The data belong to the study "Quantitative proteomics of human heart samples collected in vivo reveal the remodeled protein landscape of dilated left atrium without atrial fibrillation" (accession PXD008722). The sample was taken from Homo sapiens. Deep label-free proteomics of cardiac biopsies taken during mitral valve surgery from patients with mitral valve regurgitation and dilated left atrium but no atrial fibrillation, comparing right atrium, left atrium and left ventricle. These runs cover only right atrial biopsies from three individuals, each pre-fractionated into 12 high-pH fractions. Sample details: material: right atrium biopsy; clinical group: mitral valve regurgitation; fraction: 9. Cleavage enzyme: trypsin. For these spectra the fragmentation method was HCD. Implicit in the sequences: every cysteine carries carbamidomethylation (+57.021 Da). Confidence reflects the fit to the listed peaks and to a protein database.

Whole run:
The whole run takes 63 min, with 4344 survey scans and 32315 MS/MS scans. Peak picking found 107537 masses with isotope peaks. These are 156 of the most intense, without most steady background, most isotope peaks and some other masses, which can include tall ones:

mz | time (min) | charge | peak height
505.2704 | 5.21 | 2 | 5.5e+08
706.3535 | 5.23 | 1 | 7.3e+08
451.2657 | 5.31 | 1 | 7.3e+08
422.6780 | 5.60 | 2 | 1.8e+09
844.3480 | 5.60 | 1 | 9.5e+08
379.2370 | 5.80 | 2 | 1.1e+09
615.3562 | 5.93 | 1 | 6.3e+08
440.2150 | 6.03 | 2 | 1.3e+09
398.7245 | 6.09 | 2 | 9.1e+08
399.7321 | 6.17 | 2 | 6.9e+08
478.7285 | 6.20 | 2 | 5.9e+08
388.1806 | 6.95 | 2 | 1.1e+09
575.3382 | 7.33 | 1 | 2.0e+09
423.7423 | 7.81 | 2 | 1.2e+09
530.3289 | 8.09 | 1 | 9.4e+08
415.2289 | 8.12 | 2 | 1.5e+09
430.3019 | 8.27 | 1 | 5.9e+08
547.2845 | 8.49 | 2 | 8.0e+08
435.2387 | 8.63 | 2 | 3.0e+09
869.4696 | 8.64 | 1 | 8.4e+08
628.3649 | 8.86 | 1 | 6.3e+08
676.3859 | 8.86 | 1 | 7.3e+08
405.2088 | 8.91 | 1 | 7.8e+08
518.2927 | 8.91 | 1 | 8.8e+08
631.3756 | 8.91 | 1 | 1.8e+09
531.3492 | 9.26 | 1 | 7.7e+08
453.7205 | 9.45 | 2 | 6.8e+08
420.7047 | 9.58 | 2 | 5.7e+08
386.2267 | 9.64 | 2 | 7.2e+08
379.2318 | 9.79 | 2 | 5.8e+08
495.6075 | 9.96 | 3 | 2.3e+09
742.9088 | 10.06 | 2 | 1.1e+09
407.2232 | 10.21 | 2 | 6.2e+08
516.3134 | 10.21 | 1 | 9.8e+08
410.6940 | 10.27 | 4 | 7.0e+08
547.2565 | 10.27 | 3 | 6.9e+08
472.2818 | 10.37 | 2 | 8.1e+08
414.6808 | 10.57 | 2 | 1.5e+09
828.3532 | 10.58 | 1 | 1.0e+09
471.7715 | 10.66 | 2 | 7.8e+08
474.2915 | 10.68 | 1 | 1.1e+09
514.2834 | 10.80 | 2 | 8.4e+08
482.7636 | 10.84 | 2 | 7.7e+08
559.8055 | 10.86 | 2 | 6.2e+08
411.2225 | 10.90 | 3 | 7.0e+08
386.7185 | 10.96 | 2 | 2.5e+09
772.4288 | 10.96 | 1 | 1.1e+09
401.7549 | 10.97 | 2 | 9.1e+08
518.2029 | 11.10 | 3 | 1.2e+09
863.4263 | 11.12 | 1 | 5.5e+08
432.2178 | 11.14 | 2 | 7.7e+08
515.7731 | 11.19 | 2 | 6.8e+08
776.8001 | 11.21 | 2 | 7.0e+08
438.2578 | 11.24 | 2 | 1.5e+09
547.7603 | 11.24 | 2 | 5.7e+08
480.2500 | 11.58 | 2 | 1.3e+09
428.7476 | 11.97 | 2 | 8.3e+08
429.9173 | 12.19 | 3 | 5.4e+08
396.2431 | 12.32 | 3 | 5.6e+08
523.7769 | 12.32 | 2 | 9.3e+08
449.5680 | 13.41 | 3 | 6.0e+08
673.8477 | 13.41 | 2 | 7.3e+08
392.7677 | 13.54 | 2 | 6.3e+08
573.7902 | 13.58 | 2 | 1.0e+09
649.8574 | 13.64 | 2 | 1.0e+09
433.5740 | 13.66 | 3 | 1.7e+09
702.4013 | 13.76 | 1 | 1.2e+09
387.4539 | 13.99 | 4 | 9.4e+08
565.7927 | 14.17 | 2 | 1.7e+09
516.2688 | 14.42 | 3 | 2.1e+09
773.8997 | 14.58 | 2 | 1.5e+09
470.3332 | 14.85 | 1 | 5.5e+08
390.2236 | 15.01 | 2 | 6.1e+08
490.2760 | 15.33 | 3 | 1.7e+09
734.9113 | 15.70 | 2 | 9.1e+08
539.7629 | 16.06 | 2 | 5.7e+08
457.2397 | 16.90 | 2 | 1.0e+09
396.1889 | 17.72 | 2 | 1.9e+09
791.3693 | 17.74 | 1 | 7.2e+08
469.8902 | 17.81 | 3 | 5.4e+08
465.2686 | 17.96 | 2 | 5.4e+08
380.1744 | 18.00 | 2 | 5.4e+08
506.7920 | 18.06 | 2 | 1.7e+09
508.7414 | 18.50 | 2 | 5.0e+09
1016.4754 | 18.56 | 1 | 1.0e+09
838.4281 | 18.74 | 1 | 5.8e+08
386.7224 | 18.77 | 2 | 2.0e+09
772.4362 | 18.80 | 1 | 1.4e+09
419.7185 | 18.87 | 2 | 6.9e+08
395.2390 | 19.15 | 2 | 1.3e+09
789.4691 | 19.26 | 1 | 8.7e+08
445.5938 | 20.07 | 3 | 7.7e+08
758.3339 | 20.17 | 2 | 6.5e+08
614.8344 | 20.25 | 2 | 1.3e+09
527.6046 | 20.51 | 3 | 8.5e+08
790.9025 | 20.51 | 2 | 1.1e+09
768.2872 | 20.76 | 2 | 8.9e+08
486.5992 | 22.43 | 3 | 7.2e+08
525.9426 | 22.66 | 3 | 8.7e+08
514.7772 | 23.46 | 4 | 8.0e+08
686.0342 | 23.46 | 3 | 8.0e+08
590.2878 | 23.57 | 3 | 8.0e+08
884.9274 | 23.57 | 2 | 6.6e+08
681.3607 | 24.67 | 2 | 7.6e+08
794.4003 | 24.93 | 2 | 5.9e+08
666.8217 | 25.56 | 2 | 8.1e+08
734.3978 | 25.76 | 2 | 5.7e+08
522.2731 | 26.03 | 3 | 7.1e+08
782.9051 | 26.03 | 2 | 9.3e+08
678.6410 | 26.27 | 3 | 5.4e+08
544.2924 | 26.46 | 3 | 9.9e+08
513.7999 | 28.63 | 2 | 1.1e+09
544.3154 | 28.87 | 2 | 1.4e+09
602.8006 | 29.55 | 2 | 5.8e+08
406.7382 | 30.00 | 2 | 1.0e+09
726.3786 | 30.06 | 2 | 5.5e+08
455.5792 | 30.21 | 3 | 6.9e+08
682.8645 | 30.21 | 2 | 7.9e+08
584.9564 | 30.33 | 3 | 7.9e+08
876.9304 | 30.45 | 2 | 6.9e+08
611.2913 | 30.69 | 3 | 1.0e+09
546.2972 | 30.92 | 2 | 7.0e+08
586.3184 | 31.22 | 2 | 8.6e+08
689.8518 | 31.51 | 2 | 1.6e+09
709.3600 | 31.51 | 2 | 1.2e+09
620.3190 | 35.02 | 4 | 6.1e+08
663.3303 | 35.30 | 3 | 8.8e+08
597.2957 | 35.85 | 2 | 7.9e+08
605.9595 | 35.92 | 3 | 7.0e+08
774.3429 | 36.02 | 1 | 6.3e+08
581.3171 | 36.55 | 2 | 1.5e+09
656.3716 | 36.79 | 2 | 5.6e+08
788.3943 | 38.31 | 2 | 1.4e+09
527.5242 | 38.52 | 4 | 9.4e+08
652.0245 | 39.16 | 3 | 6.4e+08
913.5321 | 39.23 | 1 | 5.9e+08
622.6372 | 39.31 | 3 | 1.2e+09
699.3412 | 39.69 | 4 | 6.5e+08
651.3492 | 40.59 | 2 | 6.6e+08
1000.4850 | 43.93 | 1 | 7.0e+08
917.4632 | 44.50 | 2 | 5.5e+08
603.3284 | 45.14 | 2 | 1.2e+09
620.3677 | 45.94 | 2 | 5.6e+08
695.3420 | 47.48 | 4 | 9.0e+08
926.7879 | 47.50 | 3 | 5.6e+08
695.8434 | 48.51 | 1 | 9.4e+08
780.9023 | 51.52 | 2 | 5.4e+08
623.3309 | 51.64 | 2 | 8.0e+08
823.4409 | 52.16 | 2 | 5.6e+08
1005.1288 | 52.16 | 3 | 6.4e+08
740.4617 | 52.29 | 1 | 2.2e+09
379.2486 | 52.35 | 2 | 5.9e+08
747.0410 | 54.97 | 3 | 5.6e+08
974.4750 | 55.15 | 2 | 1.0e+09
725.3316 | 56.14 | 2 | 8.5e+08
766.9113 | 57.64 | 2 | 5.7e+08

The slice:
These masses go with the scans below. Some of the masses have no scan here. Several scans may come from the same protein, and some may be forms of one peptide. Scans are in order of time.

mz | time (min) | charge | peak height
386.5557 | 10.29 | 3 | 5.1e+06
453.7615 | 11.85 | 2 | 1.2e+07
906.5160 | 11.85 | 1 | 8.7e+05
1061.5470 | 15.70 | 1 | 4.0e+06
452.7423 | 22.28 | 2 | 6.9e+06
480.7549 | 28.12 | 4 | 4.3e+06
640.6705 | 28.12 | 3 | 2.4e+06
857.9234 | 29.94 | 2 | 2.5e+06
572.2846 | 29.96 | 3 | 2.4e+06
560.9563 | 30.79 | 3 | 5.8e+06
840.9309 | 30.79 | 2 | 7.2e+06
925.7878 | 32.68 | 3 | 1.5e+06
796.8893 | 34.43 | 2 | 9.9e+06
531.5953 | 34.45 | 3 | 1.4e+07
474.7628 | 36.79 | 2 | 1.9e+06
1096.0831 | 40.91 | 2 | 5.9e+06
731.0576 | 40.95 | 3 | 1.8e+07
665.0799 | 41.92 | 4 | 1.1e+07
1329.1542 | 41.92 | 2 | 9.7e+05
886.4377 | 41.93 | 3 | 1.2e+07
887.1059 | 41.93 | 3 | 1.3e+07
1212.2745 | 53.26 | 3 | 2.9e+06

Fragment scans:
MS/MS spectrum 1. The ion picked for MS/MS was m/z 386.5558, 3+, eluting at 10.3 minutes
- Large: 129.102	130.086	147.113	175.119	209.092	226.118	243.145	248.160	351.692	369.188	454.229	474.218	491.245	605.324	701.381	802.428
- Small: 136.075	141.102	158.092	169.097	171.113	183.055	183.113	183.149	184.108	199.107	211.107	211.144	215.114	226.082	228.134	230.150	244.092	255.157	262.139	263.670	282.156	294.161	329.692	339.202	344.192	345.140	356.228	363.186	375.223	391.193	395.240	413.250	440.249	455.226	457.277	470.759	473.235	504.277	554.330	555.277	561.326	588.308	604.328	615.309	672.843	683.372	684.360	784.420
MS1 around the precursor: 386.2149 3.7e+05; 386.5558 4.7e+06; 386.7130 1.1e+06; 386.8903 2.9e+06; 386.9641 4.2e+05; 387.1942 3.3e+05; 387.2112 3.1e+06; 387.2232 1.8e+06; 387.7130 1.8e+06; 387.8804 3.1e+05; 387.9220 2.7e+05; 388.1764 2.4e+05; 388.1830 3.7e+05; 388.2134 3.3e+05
Peptide candidates: {"LNKTPIQDTK": "99%"}
Fragment matches:
y1 147.113
y2 248.160
y3 363.186
y4 491.245
y5 604.328
y6 701.381
y7 802.428
b2 228.134
b3 356.228
b4 457.277
b5 554.330
y1-H2O 129.102
y1-NH3 130.086
y2-H2O 230.150
y4-H2O 473.235
y4-NH3 474.218
y6-H2O 683.372
y6-NH3 684.360
y7-H2O 784.420
b2-NH3 211.107
b3-NH3 339.202
b4-NH3 440.249
TP-CO internal 171.113
PI-CO internal 183.149
TP internal 199.107
PI internal 211.144
NK internal 243.145
QD internal 244.092
NKT internal 344.192
QDT internal 345.140
PIQD internal 454.229
PIQDT internal 555.277

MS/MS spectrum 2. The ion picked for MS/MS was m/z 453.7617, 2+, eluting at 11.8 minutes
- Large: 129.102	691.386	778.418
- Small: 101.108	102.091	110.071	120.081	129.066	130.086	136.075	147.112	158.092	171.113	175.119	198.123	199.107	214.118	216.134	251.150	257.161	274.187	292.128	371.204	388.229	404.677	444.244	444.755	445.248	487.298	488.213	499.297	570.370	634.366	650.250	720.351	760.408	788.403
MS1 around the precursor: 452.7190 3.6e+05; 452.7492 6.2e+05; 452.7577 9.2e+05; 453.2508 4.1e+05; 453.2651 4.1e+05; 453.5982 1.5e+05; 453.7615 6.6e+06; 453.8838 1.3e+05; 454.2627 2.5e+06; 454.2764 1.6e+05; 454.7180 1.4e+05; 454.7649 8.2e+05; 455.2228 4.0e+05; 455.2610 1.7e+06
Peptide candidates: {"KSGFVNVR": "99%"}
Fragment matches:
y1 175.119
y2 274.187
y3 388.229
y4 487.298
y5 634.366
y6 691.386
y7 778.418
b2 216.134
y1-NH3 158.092
y2-NH3 257.161
y3-NH3 371.204
y7-H2O 760.408
b2-H2O 198.123
b2-NH3 199.107
a1 101.108
precursor-H2O 2+ 444.755
precursor-NH3 2+ 445.248
VN internal 214.118
SGF internal 292.128
imm F 120.081

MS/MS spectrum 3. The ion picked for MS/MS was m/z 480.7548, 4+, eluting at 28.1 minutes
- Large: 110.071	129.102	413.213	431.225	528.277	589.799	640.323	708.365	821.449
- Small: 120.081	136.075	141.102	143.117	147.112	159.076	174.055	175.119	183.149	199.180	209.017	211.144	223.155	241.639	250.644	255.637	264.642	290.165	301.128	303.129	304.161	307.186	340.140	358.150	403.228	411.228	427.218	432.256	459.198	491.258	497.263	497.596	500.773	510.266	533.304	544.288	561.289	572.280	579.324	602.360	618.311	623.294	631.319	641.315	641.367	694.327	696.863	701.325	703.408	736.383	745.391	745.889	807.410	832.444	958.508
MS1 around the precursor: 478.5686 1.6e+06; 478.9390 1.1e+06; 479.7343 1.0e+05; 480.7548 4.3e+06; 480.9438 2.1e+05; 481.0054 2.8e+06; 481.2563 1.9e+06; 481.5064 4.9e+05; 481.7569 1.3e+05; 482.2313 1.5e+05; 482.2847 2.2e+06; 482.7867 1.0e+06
Peptide candidates: {"KTGGSPITGYHLEFKER": "99%"}
Fragment matches:
y1 175.119
y2 304.161
y3 432.256
y4 579.324
y4 2+ 290.165
y5 708.365
y6 821.449
y6 2+ 411.228
y7 958.508
y8 2+ 561.289
y9 2+ 589.799
y10 2+ 640.323
y10 3+ 427.218
y11 2+ 696.863
y12 2+ 745.391
y12 3+ 497.263
b5 431.225
b6 528.277
b6 2+ 264.642
y10-H2O 2+ 631.319
y12-H2O 2+ 736.383
b5-H2O 413.213
b6-H2O 510.266
b6-H2O 2+ 255.637
a5 403.228
TG internal 159.076
PI-CO internal 183.149
PI internal 211.144
YH internal 301.128
TGGS internal 303.129
GYH internal 358.150
TGYH internal 459.198
imm H 110.071
imm F 120.081
imm Y 136.075
y12 2+ iso1 745.889

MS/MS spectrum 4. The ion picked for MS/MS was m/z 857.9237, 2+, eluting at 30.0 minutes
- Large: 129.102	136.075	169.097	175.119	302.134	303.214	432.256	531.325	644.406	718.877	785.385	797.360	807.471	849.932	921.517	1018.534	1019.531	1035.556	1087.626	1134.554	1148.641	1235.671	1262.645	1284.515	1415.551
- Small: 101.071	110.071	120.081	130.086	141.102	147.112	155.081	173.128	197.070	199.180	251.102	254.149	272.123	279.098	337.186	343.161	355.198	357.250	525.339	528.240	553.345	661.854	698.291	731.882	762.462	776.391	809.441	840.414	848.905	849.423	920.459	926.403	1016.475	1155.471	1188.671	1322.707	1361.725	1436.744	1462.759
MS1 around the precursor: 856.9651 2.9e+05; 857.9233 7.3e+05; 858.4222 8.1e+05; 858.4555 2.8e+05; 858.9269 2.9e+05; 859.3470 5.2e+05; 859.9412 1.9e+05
Peptide candidates: {"YDGGSSINNYIVEKR": "99%"}
Fragment matches:
y1 175.119
y2 303.214
y3 432.256
y4 531.325
y5 644.406
y6 807.471
y7 921.517
y8 1035.556
y9 1148.641
y10 1235.671
y11 1322.707
y11 2+ 661.854
y13 1436.744
y13 2+ 718.877
y14 2+ 776.391
b2 279.098
y8-NH3 1018.534
y12-H2O 1361.725
a2 251.102
imm Y 136.075
y8-NH3 iso1 1019.531

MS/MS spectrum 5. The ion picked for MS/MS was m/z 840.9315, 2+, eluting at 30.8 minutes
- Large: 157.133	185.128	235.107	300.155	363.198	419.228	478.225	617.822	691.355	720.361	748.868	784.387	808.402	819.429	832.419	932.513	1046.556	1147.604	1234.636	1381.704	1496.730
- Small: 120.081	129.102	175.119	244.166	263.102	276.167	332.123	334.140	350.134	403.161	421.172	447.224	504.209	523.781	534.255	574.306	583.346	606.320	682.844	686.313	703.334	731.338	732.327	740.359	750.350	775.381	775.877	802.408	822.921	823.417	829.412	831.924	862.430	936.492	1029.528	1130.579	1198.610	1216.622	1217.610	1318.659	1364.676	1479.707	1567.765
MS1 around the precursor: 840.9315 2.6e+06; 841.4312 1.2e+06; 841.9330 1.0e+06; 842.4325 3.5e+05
Peptide candidates: {"IADFSTNLVNKDSTR": "99%"}
Fragment matches:
y1 175.119
y2 276.167
y3 363.198
y4 478.225
y5 606.320
y6 720.361
y7 819.429
y8 932.513
y9 1046.556
y9 2+ 523.781
y10 1147.604
y10 2+ 574.306
y11 1234.636
y11 2+ 617.822
y12 1381.704
y12 2+ 691.355
y13 1496.730
y13 2+ 748.868
y14 1567.765
y14 2+ 784.387
b2 185.128
b3 300.155
b4 447.224
b5 534.255
b8 862.430
b12 1318.659
y6-NH3 703.334
y7-NH3 802.408
y9-NH3 1029.528
y10-NH3 1130.579
y11-H2O 1216.622
y11-NH3 1217.610
y12-NH3 1364.676
y12-NH3 2+ 682.844
y13-NH3 1479.707
y13-NH3 2+ 740.359
y14-H2O 2+ 775.381
y14-NH3 2+ 775.877
b7-H2O 731.338
a2 157.133
a4 419.228
precursor-H2O 2+ 831.924
precursor-NH3 2+ 832.419
FS internal 235.107
DF internal 263.102
DFS-H2O internal 332.123
ADF internal 334.140
DFS internal 350.134
ADFS internal 421.172
imm F 120.081

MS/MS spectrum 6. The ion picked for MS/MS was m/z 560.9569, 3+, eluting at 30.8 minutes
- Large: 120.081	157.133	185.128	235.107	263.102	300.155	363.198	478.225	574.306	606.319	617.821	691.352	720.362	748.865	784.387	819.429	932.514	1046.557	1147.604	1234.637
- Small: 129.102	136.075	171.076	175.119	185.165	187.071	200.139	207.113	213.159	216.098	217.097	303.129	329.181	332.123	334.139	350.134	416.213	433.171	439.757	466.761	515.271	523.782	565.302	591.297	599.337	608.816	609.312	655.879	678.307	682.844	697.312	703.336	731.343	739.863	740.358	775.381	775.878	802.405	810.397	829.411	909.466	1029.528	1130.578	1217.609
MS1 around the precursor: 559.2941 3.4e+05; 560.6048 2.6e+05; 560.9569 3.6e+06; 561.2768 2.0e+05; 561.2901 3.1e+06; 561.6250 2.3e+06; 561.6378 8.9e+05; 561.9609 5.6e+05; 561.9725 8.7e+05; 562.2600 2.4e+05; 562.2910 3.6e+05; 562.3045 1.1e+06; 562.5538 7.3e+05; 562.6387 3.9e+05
Same neutral mass as scan 5, in a different charge state and at about the same time. Recurring here: scan 5's y9 2+, y10, y10 2+, y11, y11 2+, y12 2+, y13 2+ and y14 2+.
Peptide candidates: {"IADFSTNLVNKDSTR": "99%"}
Fragment matches:
y1 175.119
y3 363.198
y4 478.225
y5 606.319
y6 720.362
y7 819.429
y8 932.514
y8 2+ 466.761
y9 1046.557
y9 2+ 523.782
y10 1147.604
y10 2+ 574.306
y11 1234.637
y11 2+ 617.821
y12 2+ 691.352
y13 2+ 748.865
y14 2+ 784.387
b2 185.128
b3 300.155
y6-NH3 703.336
y7-NH3 802.405
y9-NH3 1029.528
y9-NH3 2+ 515.271
y10-NH3 1130.578
y10-H2O 2+ 565.302
y11-NH3 1217.609
y11-H2O 2+ 608.816
y11-NH3 2+ 609.312
y12-NH3 2+ 682.844
y13-H2O 2+ 739.863
y13-NH3 2+ 740.358
y14-H2O 2+ 775.381
y14-NH3 2+ 775.878
a2 157.133
LV-CO internal 185.165
AD internal 187.071
FS-CO internal 207.113
LV internal 213.159
TN internal 216.098
FS-H2O internal 217.097
FS internal 235.107
DF internal 263.102
STN internal 303.129
TNL internal 329.181
DFS-H2O internal 332.123
ADF internal 334.139
DFS internal 350.134
STNL internal 416.213
imm F 120.081

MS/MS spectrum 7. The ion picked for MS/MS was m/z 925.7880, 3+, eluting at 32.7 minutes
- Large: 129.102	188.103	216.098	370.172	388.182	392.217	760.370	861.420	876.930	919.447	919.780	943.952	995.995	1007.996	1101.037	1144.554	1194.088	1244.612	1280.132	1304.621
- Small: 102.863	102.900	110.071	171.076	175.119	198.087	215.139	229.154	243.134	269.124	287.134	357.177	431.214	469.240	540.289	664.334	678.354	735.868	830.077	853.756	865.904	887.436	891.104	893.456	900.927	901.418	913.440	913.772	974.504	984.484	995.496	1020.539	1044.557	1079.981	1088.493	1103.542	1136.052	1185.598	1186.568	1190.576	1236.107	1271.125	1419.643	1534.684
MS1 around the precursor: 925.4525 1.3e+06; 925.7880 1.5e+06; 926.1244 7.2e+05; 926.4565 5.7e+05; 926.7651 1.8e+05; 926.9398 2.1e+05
Peptide candidates: {"NTATVSWKRPVDDGGSEITGYHVER at M+1": "99%"}
Fragment matches:
y1 175.119
y4 540.289
y7 861.420
y7 2+ 431.214
y8 974.504
y9 1103.542
y10 1190.576
y12 1304.621
y13 1419.643
y14 1534.684
y16 2+ 865.904
y17 2+ 943.952
y19 2+ 1101.037
y20 2+ 1144.554
y21 2+ 1194.088
y22 2+ 1244.612
y22 3+ 830.077
y23 2+ 1280.132
y23 3+ 853.756
y24 3+ 887.436
b2 216.098
b3 287.134
b4 388.182
b9 1044.557
b12 2+ 678.354
b13 2+ 735.868
b17 2+ 900.927
b19 2+ 1007.996
b22 2+ 1186.568
b23 2+ 1236.107
y20-NH3 2+ 1136.052
y23-H2O 2+ 1271.125
b2-H2O 198.087
b3-H2O 269.124
b4-H2O 370.172
b5-H2O 469.240
a2 188.103
precursor-H2O 3+ 919.447
precursor-NH3 3+ 919.780
IT internal 215.139
EI internal 243.134
imm H 110.071

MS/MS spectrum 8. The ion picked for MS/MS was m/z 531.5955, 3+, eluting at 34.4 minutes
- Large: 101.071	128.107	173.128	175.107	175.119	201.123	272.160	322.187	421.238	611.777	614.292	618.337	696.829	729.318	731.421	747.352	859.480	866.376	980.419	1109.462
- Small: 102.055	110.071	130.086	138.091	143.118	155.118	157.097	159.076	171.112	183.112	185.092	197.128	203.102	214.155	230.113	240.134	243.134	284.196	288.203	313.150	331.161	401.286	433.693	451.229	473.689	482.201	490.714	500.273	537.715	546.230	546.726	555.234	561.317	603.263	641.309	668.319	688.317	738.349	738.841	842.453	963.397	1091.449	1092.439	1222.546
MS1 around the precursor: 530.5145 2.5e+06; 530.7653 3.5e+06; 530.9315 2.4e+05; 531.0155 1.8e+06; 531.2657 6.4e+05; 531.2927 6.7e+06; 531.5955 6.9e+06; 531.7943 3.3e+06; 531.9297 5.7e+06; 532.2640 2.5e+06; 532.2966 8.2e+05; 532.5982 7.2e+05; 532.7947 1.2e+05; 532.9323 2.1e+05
Peptide candidates: {"VTGLIENHDYEFR": "99%"}
Fragment matches:
y1 175.119
y2 322.187
y3 451.229
y4 614.292
y5 729.318
y6 866.376
y6 2+ 433.693
y7 980.419
y7 2+ 490.714
y8 1109.462
y8 2+ 555.234
y9 1222.546
y9 2+ 611.777
y10 2+ 668.319
y11 2+ 696.829
y12 2+ 747.352
b2 201.123
y7-NH3 963.397
y7-NH3 2+ 482.201
y8-H2O 1091.449
y8-NH3 1092.439
y8-H2O 2+ 546.230
y8-NH3 2+ 546.726
y9-NH3 2+ 603.263
y11-NH3 2+ 688.317
y12-H2O 2+ 738.349
y12-NH3 2+ 738.841
b2-H2O 183.112
b3-H2O 240.134
a2 173.128
GL-CO internal 143.118
TG internal 159.076
GL internal 171.112
IE internal 243.134
TGL internal 272.160
GLI internal 284.196
imm E 102.055
imm H 110.071
Probable co-eluting peptide: TTQIGCLLR, 2+, precursor 531.29. Ions: b2 203.102, y2 288.203, b3 331.161, y3 401.286, y4 561.317, y5 618.337, y6 731.421, y7 859.480

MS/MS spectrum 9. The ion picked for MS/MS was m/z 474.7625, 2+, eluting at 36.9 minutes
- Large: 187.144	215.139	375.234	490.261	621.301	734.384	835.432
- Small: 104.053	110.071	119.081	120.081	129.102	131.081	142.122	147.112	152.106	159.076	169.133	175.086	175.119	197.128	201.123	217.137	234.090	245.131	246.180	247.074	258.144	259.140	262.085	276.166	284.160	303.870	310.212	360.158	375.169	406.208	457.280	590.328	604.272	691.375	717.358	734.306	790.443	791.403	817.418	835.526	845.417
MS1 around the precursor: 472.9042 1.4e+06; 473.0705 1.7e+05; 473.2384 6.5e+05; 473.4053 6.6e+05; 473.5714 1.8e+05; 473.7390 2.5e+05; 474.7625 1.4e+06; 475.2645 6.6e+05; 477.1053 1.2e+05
Peptide candidates: {"ITLMDVTR": "99%"}
Fragment matches:
y1 175.119
y2 276.166
y3 375.234
y4 490.261
y5 621.301
y6 734.384
y7 835.432
b2 215.139
y2-NH3 259.140
y5-NH3 604.272
y6-NH3 717.358
y7-H2O 817.418
b2-H2O 197.128
b3-H2O 310.212
a2 187.144
VT internal 201.123
LM-CO internal 217.137
LM internal 245.131
MD internal 247.074
LMD internal 360.158
imm M 104.053

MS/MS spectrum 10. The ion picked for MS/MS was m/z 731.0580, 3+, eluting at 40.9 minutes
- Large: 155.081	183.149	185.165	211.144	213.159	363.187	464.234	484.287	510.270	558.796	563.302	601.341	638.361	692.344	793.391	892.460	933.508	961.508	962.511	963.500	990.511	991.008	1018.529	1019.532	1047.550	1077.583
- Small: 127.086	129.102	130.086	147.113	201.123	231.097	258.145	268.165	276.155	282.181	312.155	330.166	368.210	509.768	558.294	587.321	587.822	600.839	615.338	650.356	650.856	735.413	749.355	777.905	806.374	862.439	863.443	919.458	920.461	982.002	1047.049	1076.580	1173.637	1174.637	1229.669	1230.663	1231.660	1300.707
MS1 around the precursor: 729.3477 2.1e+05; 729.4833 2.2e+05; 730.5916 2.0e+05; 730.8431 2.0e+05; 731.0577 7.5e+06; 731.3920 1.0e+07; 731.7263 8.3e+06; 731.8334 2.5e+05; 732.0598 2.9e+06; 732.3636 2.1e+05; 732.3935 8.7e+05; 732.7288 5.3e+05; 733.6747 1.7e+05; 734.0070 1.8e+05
Peptide candidates: {"VLDRPGPPEGPLAVTEVTSEK": "99%"}
Fragment matches:
y1 147.113
y2 276.155
y3 363.187
y4 464.234
y5 563.302
y6 692.344
y7 793.391
y8 892.460
y9 963.500
y10 1076.580
y11 1173.637
y11 2+ 587.321
y12 1230.663
b2 213.159
b4 484.287
b6 638.361
b7 735.413
b7 2+ 368.210
b9 961.508
b10 1018.529
b10 2+ 509.768
b11 2+ 558.294
b13 2+ 650.356
y1-H2O 129.102
y1-NH3 130.086
y2-H2O 258.145
a2 185.165
a9 933.508
PG-CO internal 127.086
PG internal 155.081
PL-CO internal 183.149
VT internal 201.123
PL internal 211.144
TE internal 231.097
GPL internal 268.165
PLA internal 282.181
VTE-H2O internal 312.155
VTE internal 330.166
b10 2+ iso1 510.270
b10 iso1 1019.532
y12 iso1 1231.660

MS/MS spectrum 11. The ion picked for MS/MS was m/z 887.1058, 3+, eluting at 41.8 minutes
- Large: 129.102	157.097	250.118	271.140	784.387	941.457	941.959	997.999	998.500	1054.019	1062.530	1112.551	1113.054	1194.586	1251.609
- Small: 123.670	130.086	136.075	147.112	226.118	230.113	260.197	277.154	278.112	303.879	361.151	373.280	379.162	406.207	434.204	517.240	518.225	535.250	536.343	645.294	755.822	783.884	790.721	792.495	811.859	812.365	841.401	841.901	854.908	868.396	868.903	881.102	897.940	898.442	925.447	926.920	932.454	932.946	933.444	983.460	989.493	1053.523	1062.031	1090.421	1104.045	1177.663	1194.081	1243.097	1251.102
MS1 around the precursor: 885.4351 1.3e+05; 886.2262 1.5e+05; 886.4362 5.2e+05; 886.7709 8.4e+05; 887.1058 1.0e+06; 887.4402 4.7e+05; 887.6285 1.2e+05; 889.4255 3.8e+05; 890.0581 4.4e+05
Peptide candidates: {"GVNYTQLSIDNCDRNDAGKYILK at M+2": "99%"}
Fragment matches:
y1 147.112
y2 260.197
y3 373.280
y4 536.343
y7 792.495
y10 1177.663
y13 2+ 783.884
y14 2+ 841.401
y15 2+ 897.940
y16 2+ 941.457
y17 2+ 997.999
y18 2+ 1062.031
y19 2+ 1112.551
y20 2+ 1194.081
y21 2+ 1251.102
b2 157.097
b3 271.140
b4 434.204
b5 535.250
y1-NH3 130.086
y16-H2O 2+ 932.454
y16-NH3 2+ 932.946
y17-NH3 2+ 989.493
y18-NH3 2+ 1053.523
y19-NH3 2+ 1104.045
b5-H2O 517.240
b5-NH3 518.225
b6-H2O 645.294
a2 129.102
a4 406.207
TQ internal 230.113
NY-CO internal 250.118
YI internal 277.154
NY internal 278.112
NYT-H2O internal 361.151
NYT internal 379.162
imm Y 136.075
y13 2+ iso1 784.387
y14 2+ iso1 841.901
y15 2+ iso1 898.442
y16-NH3 2+ iso1 933.444
y16 2+ iso1 941.959
y17 2+ iso1 998.500
y18-NH3 2+ iso1 1054.019
y18 2+ iso1 1062.530
y19 2+ iso1 1113.054
y20 2+ iso1 1194.586
y21 2+ iso1 1251.609

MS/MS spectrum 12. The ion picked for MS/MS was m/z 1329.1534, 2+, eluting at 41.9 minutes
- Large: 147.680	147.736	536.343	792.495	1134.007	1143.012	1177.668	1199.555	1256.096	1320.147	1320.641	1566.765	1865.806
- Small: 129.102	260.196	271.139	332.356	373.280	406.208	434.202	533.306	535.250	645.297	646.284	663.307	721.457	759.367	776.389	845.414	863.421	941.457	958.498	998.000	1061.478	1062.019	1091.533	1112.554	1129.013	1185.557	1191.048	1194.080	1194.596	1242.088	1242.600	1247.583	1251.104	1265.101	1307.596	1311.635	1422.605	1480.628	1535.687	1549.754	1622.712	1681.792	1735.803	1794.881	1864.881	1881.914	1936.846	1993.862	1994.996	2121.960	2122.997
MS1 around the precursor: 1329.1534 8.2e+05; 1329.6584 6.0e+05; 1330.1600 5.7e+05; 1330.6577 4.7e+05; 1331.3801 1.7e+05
Peptide candidates: {"GVNYTQLSIDNCDRNDAGKYILK": "99%"}
Fragment matches:
y2 260.196
y3 373.280
y4 536.343
y6 721.457
y7 792.495
y10 1177.668
y13 1566.765
y14 1681.792
y15 1794.881
y16 1881.914
y16 2+ 941.457
y17 1994.996
y17 2+ 998.000
y18 2+ 1062.019
y19 2+ 1112.554
y20 2+ 1194.080
y21 2+ 1251.104
b3 271.139
b4 434.202
b5 535.250
b6 663.307
b7 776.389
b8 863.421
b10 1091.533
b13 1480.628
b16 1865.806
b17 1936.846
b18 1993.862
b19 2121.960
b19 2+ 1061.478
b20 2+ 1143.012
b21 2+ 1199.555
b22 2+ 1256.096
y16-NH3 1864.881
y21-NH3 2+ 1242.600
b6-H2O 645.297
b6-NH3 646.284
b7-NH3 759.367
b8-H2O 845.414
b9-H2O 958.498
b20-H2O 2+ 1134.007
b21-NH3 2+ 1191.048
b22-NH3 2+ 1247.583
a2 129.102
a4 406.208
precursor-H2O 2+ 1320.147
precursor-NH3 2+ 1320.641

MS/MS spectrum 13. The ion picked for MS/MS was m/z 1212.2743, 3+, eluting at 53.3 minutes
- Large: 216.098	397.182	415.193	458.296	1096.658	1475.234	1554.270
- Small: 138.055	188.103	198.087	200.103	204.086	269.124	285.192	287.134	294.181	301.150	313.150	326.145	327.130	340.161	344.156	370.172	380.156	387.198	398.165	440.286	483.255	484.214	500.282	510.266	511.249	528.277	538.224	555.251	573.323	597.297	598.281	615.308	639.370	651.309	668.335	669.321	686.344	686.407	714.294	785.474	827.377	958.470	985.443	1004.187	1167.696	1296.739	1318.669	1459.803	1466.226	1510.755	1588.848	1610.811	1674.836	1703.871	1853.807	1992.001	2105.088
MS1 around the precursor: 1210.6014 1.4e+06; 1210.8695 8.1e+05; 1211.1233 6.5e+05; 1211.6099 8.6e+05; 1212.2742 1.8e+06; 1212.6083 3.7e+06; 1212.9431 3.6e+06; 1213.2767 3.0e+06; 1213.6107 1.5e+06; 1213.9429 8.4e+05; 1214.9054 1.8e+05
Peptide candidates: {"NTAGAISAPSESTETIICKDEYEAPTIVLDPTIK": "99%"}
Fragment matches:
y4 458.296
y5 573.323
y6 686.407
y7 785.474
y10 1096.658
y11 1167.696
y12 1296.739
y13 1459.803
y14 1588.848
y15 1703.871
y17 1992.001
y18 2105.088
y23 2+ 1318.669
y27 2+ 1510.755
y28 2+ 1554.270
y29 2+ 1610.811
y31 2+ 1674.836
b2 216.098
b3 287.134
b4 344.156
b5 415.193
b6 528.277
b7 615.308
b8 686.344
y4-H2O 440.286
b2-H2O 198.087
b3-H2O 269.124
b4-H2O 326.145
b4-NH3 327.130
b5-H2O 397.182
b5-NH3 398.165
b6-H2O 510.266
b6-NH3 511.249
b7-H2O 597.297
b7-NH3 598.281
b8-H2O 668.335
b8-NH3 669.321
a2 188.103
a5 387.198
a6 500.282
AGA internal 200.103
TAGA internal 301.150
PTIVLD internal 639.370

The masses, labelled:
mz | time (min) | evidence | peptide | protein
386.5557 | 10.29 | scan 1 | LNKTPIQDTK | TTN
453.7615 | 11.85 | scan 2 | KSGFVNVR | TTN
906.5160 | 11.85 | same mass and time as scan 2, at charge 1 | KSGFVNVR | TTN
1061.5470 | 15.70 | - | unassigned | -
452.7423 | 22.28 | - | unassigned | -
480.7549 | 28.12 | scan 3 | KTGGSPITGYHLEFKER | TTN
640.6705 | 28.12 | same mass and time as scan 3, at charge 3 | KTGGSPITGYHLEFKER | TTN
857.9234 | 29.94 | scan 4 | YDGGSSINNYIVEKR | TTN
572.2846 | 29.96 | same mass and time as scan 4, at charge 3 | YDGGSSINNYIVEKR | TTN
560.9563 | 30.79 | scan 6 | IADFSTNLVNKDSTR | TTN
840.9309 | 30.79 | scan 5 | IADFSTNLVNKDSTR | TTN
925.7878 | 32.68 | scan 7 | NTATVSWKRPVDDGGSEITGYHVER at M+1 | TTN
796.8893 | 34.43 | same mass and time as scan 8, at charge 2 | VTGLIENHDYEFR | TTN
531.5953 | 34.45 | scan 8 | VTGLIENHDYEFR | TTN
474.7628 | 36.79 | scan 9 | ITLMDVTR | TTN
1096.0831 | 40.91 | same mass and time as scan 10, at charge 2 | VLDRPGPPEGPLAVTEVTSEK | TTN
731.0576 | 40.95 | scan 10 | VLDRPGPPEGPLAVTEVTSEK | TTN
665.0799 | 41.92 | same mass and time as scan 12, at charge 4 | GVNYTQLSIDNCDRNDAGKYILK | TTN
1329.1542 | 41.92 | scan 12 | GVNYTQLSIDNCDRNDAGKYILK | TTN
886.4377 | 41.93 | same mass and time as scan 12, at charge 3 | GVNYTQLSIDNCDRNDAGKYILK | TTN
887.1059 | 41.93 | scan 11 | GVNYTQLSIDNCDRNDAGKYILK at M+2 | TTN
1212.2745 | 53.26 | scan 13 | NTAGAISAPSESTETIICKDEYEAPTIVLDPTIK | TTN

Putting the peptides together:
- Scans 1, 2, 3, 4, 5, 6, 7, 8, 9, 10, 11, 12 and 13: 11 peptides of Titin (TTN, Q8WZ42). These scans cover residues 21128-21144, 21279-21312, 21513-21537, 21783-21790, 22439-22453, 22478-22498, 22982-22989, 23194-23208, 23725-23737, 25001-25023 and 25481-25490 of its 34350 residues.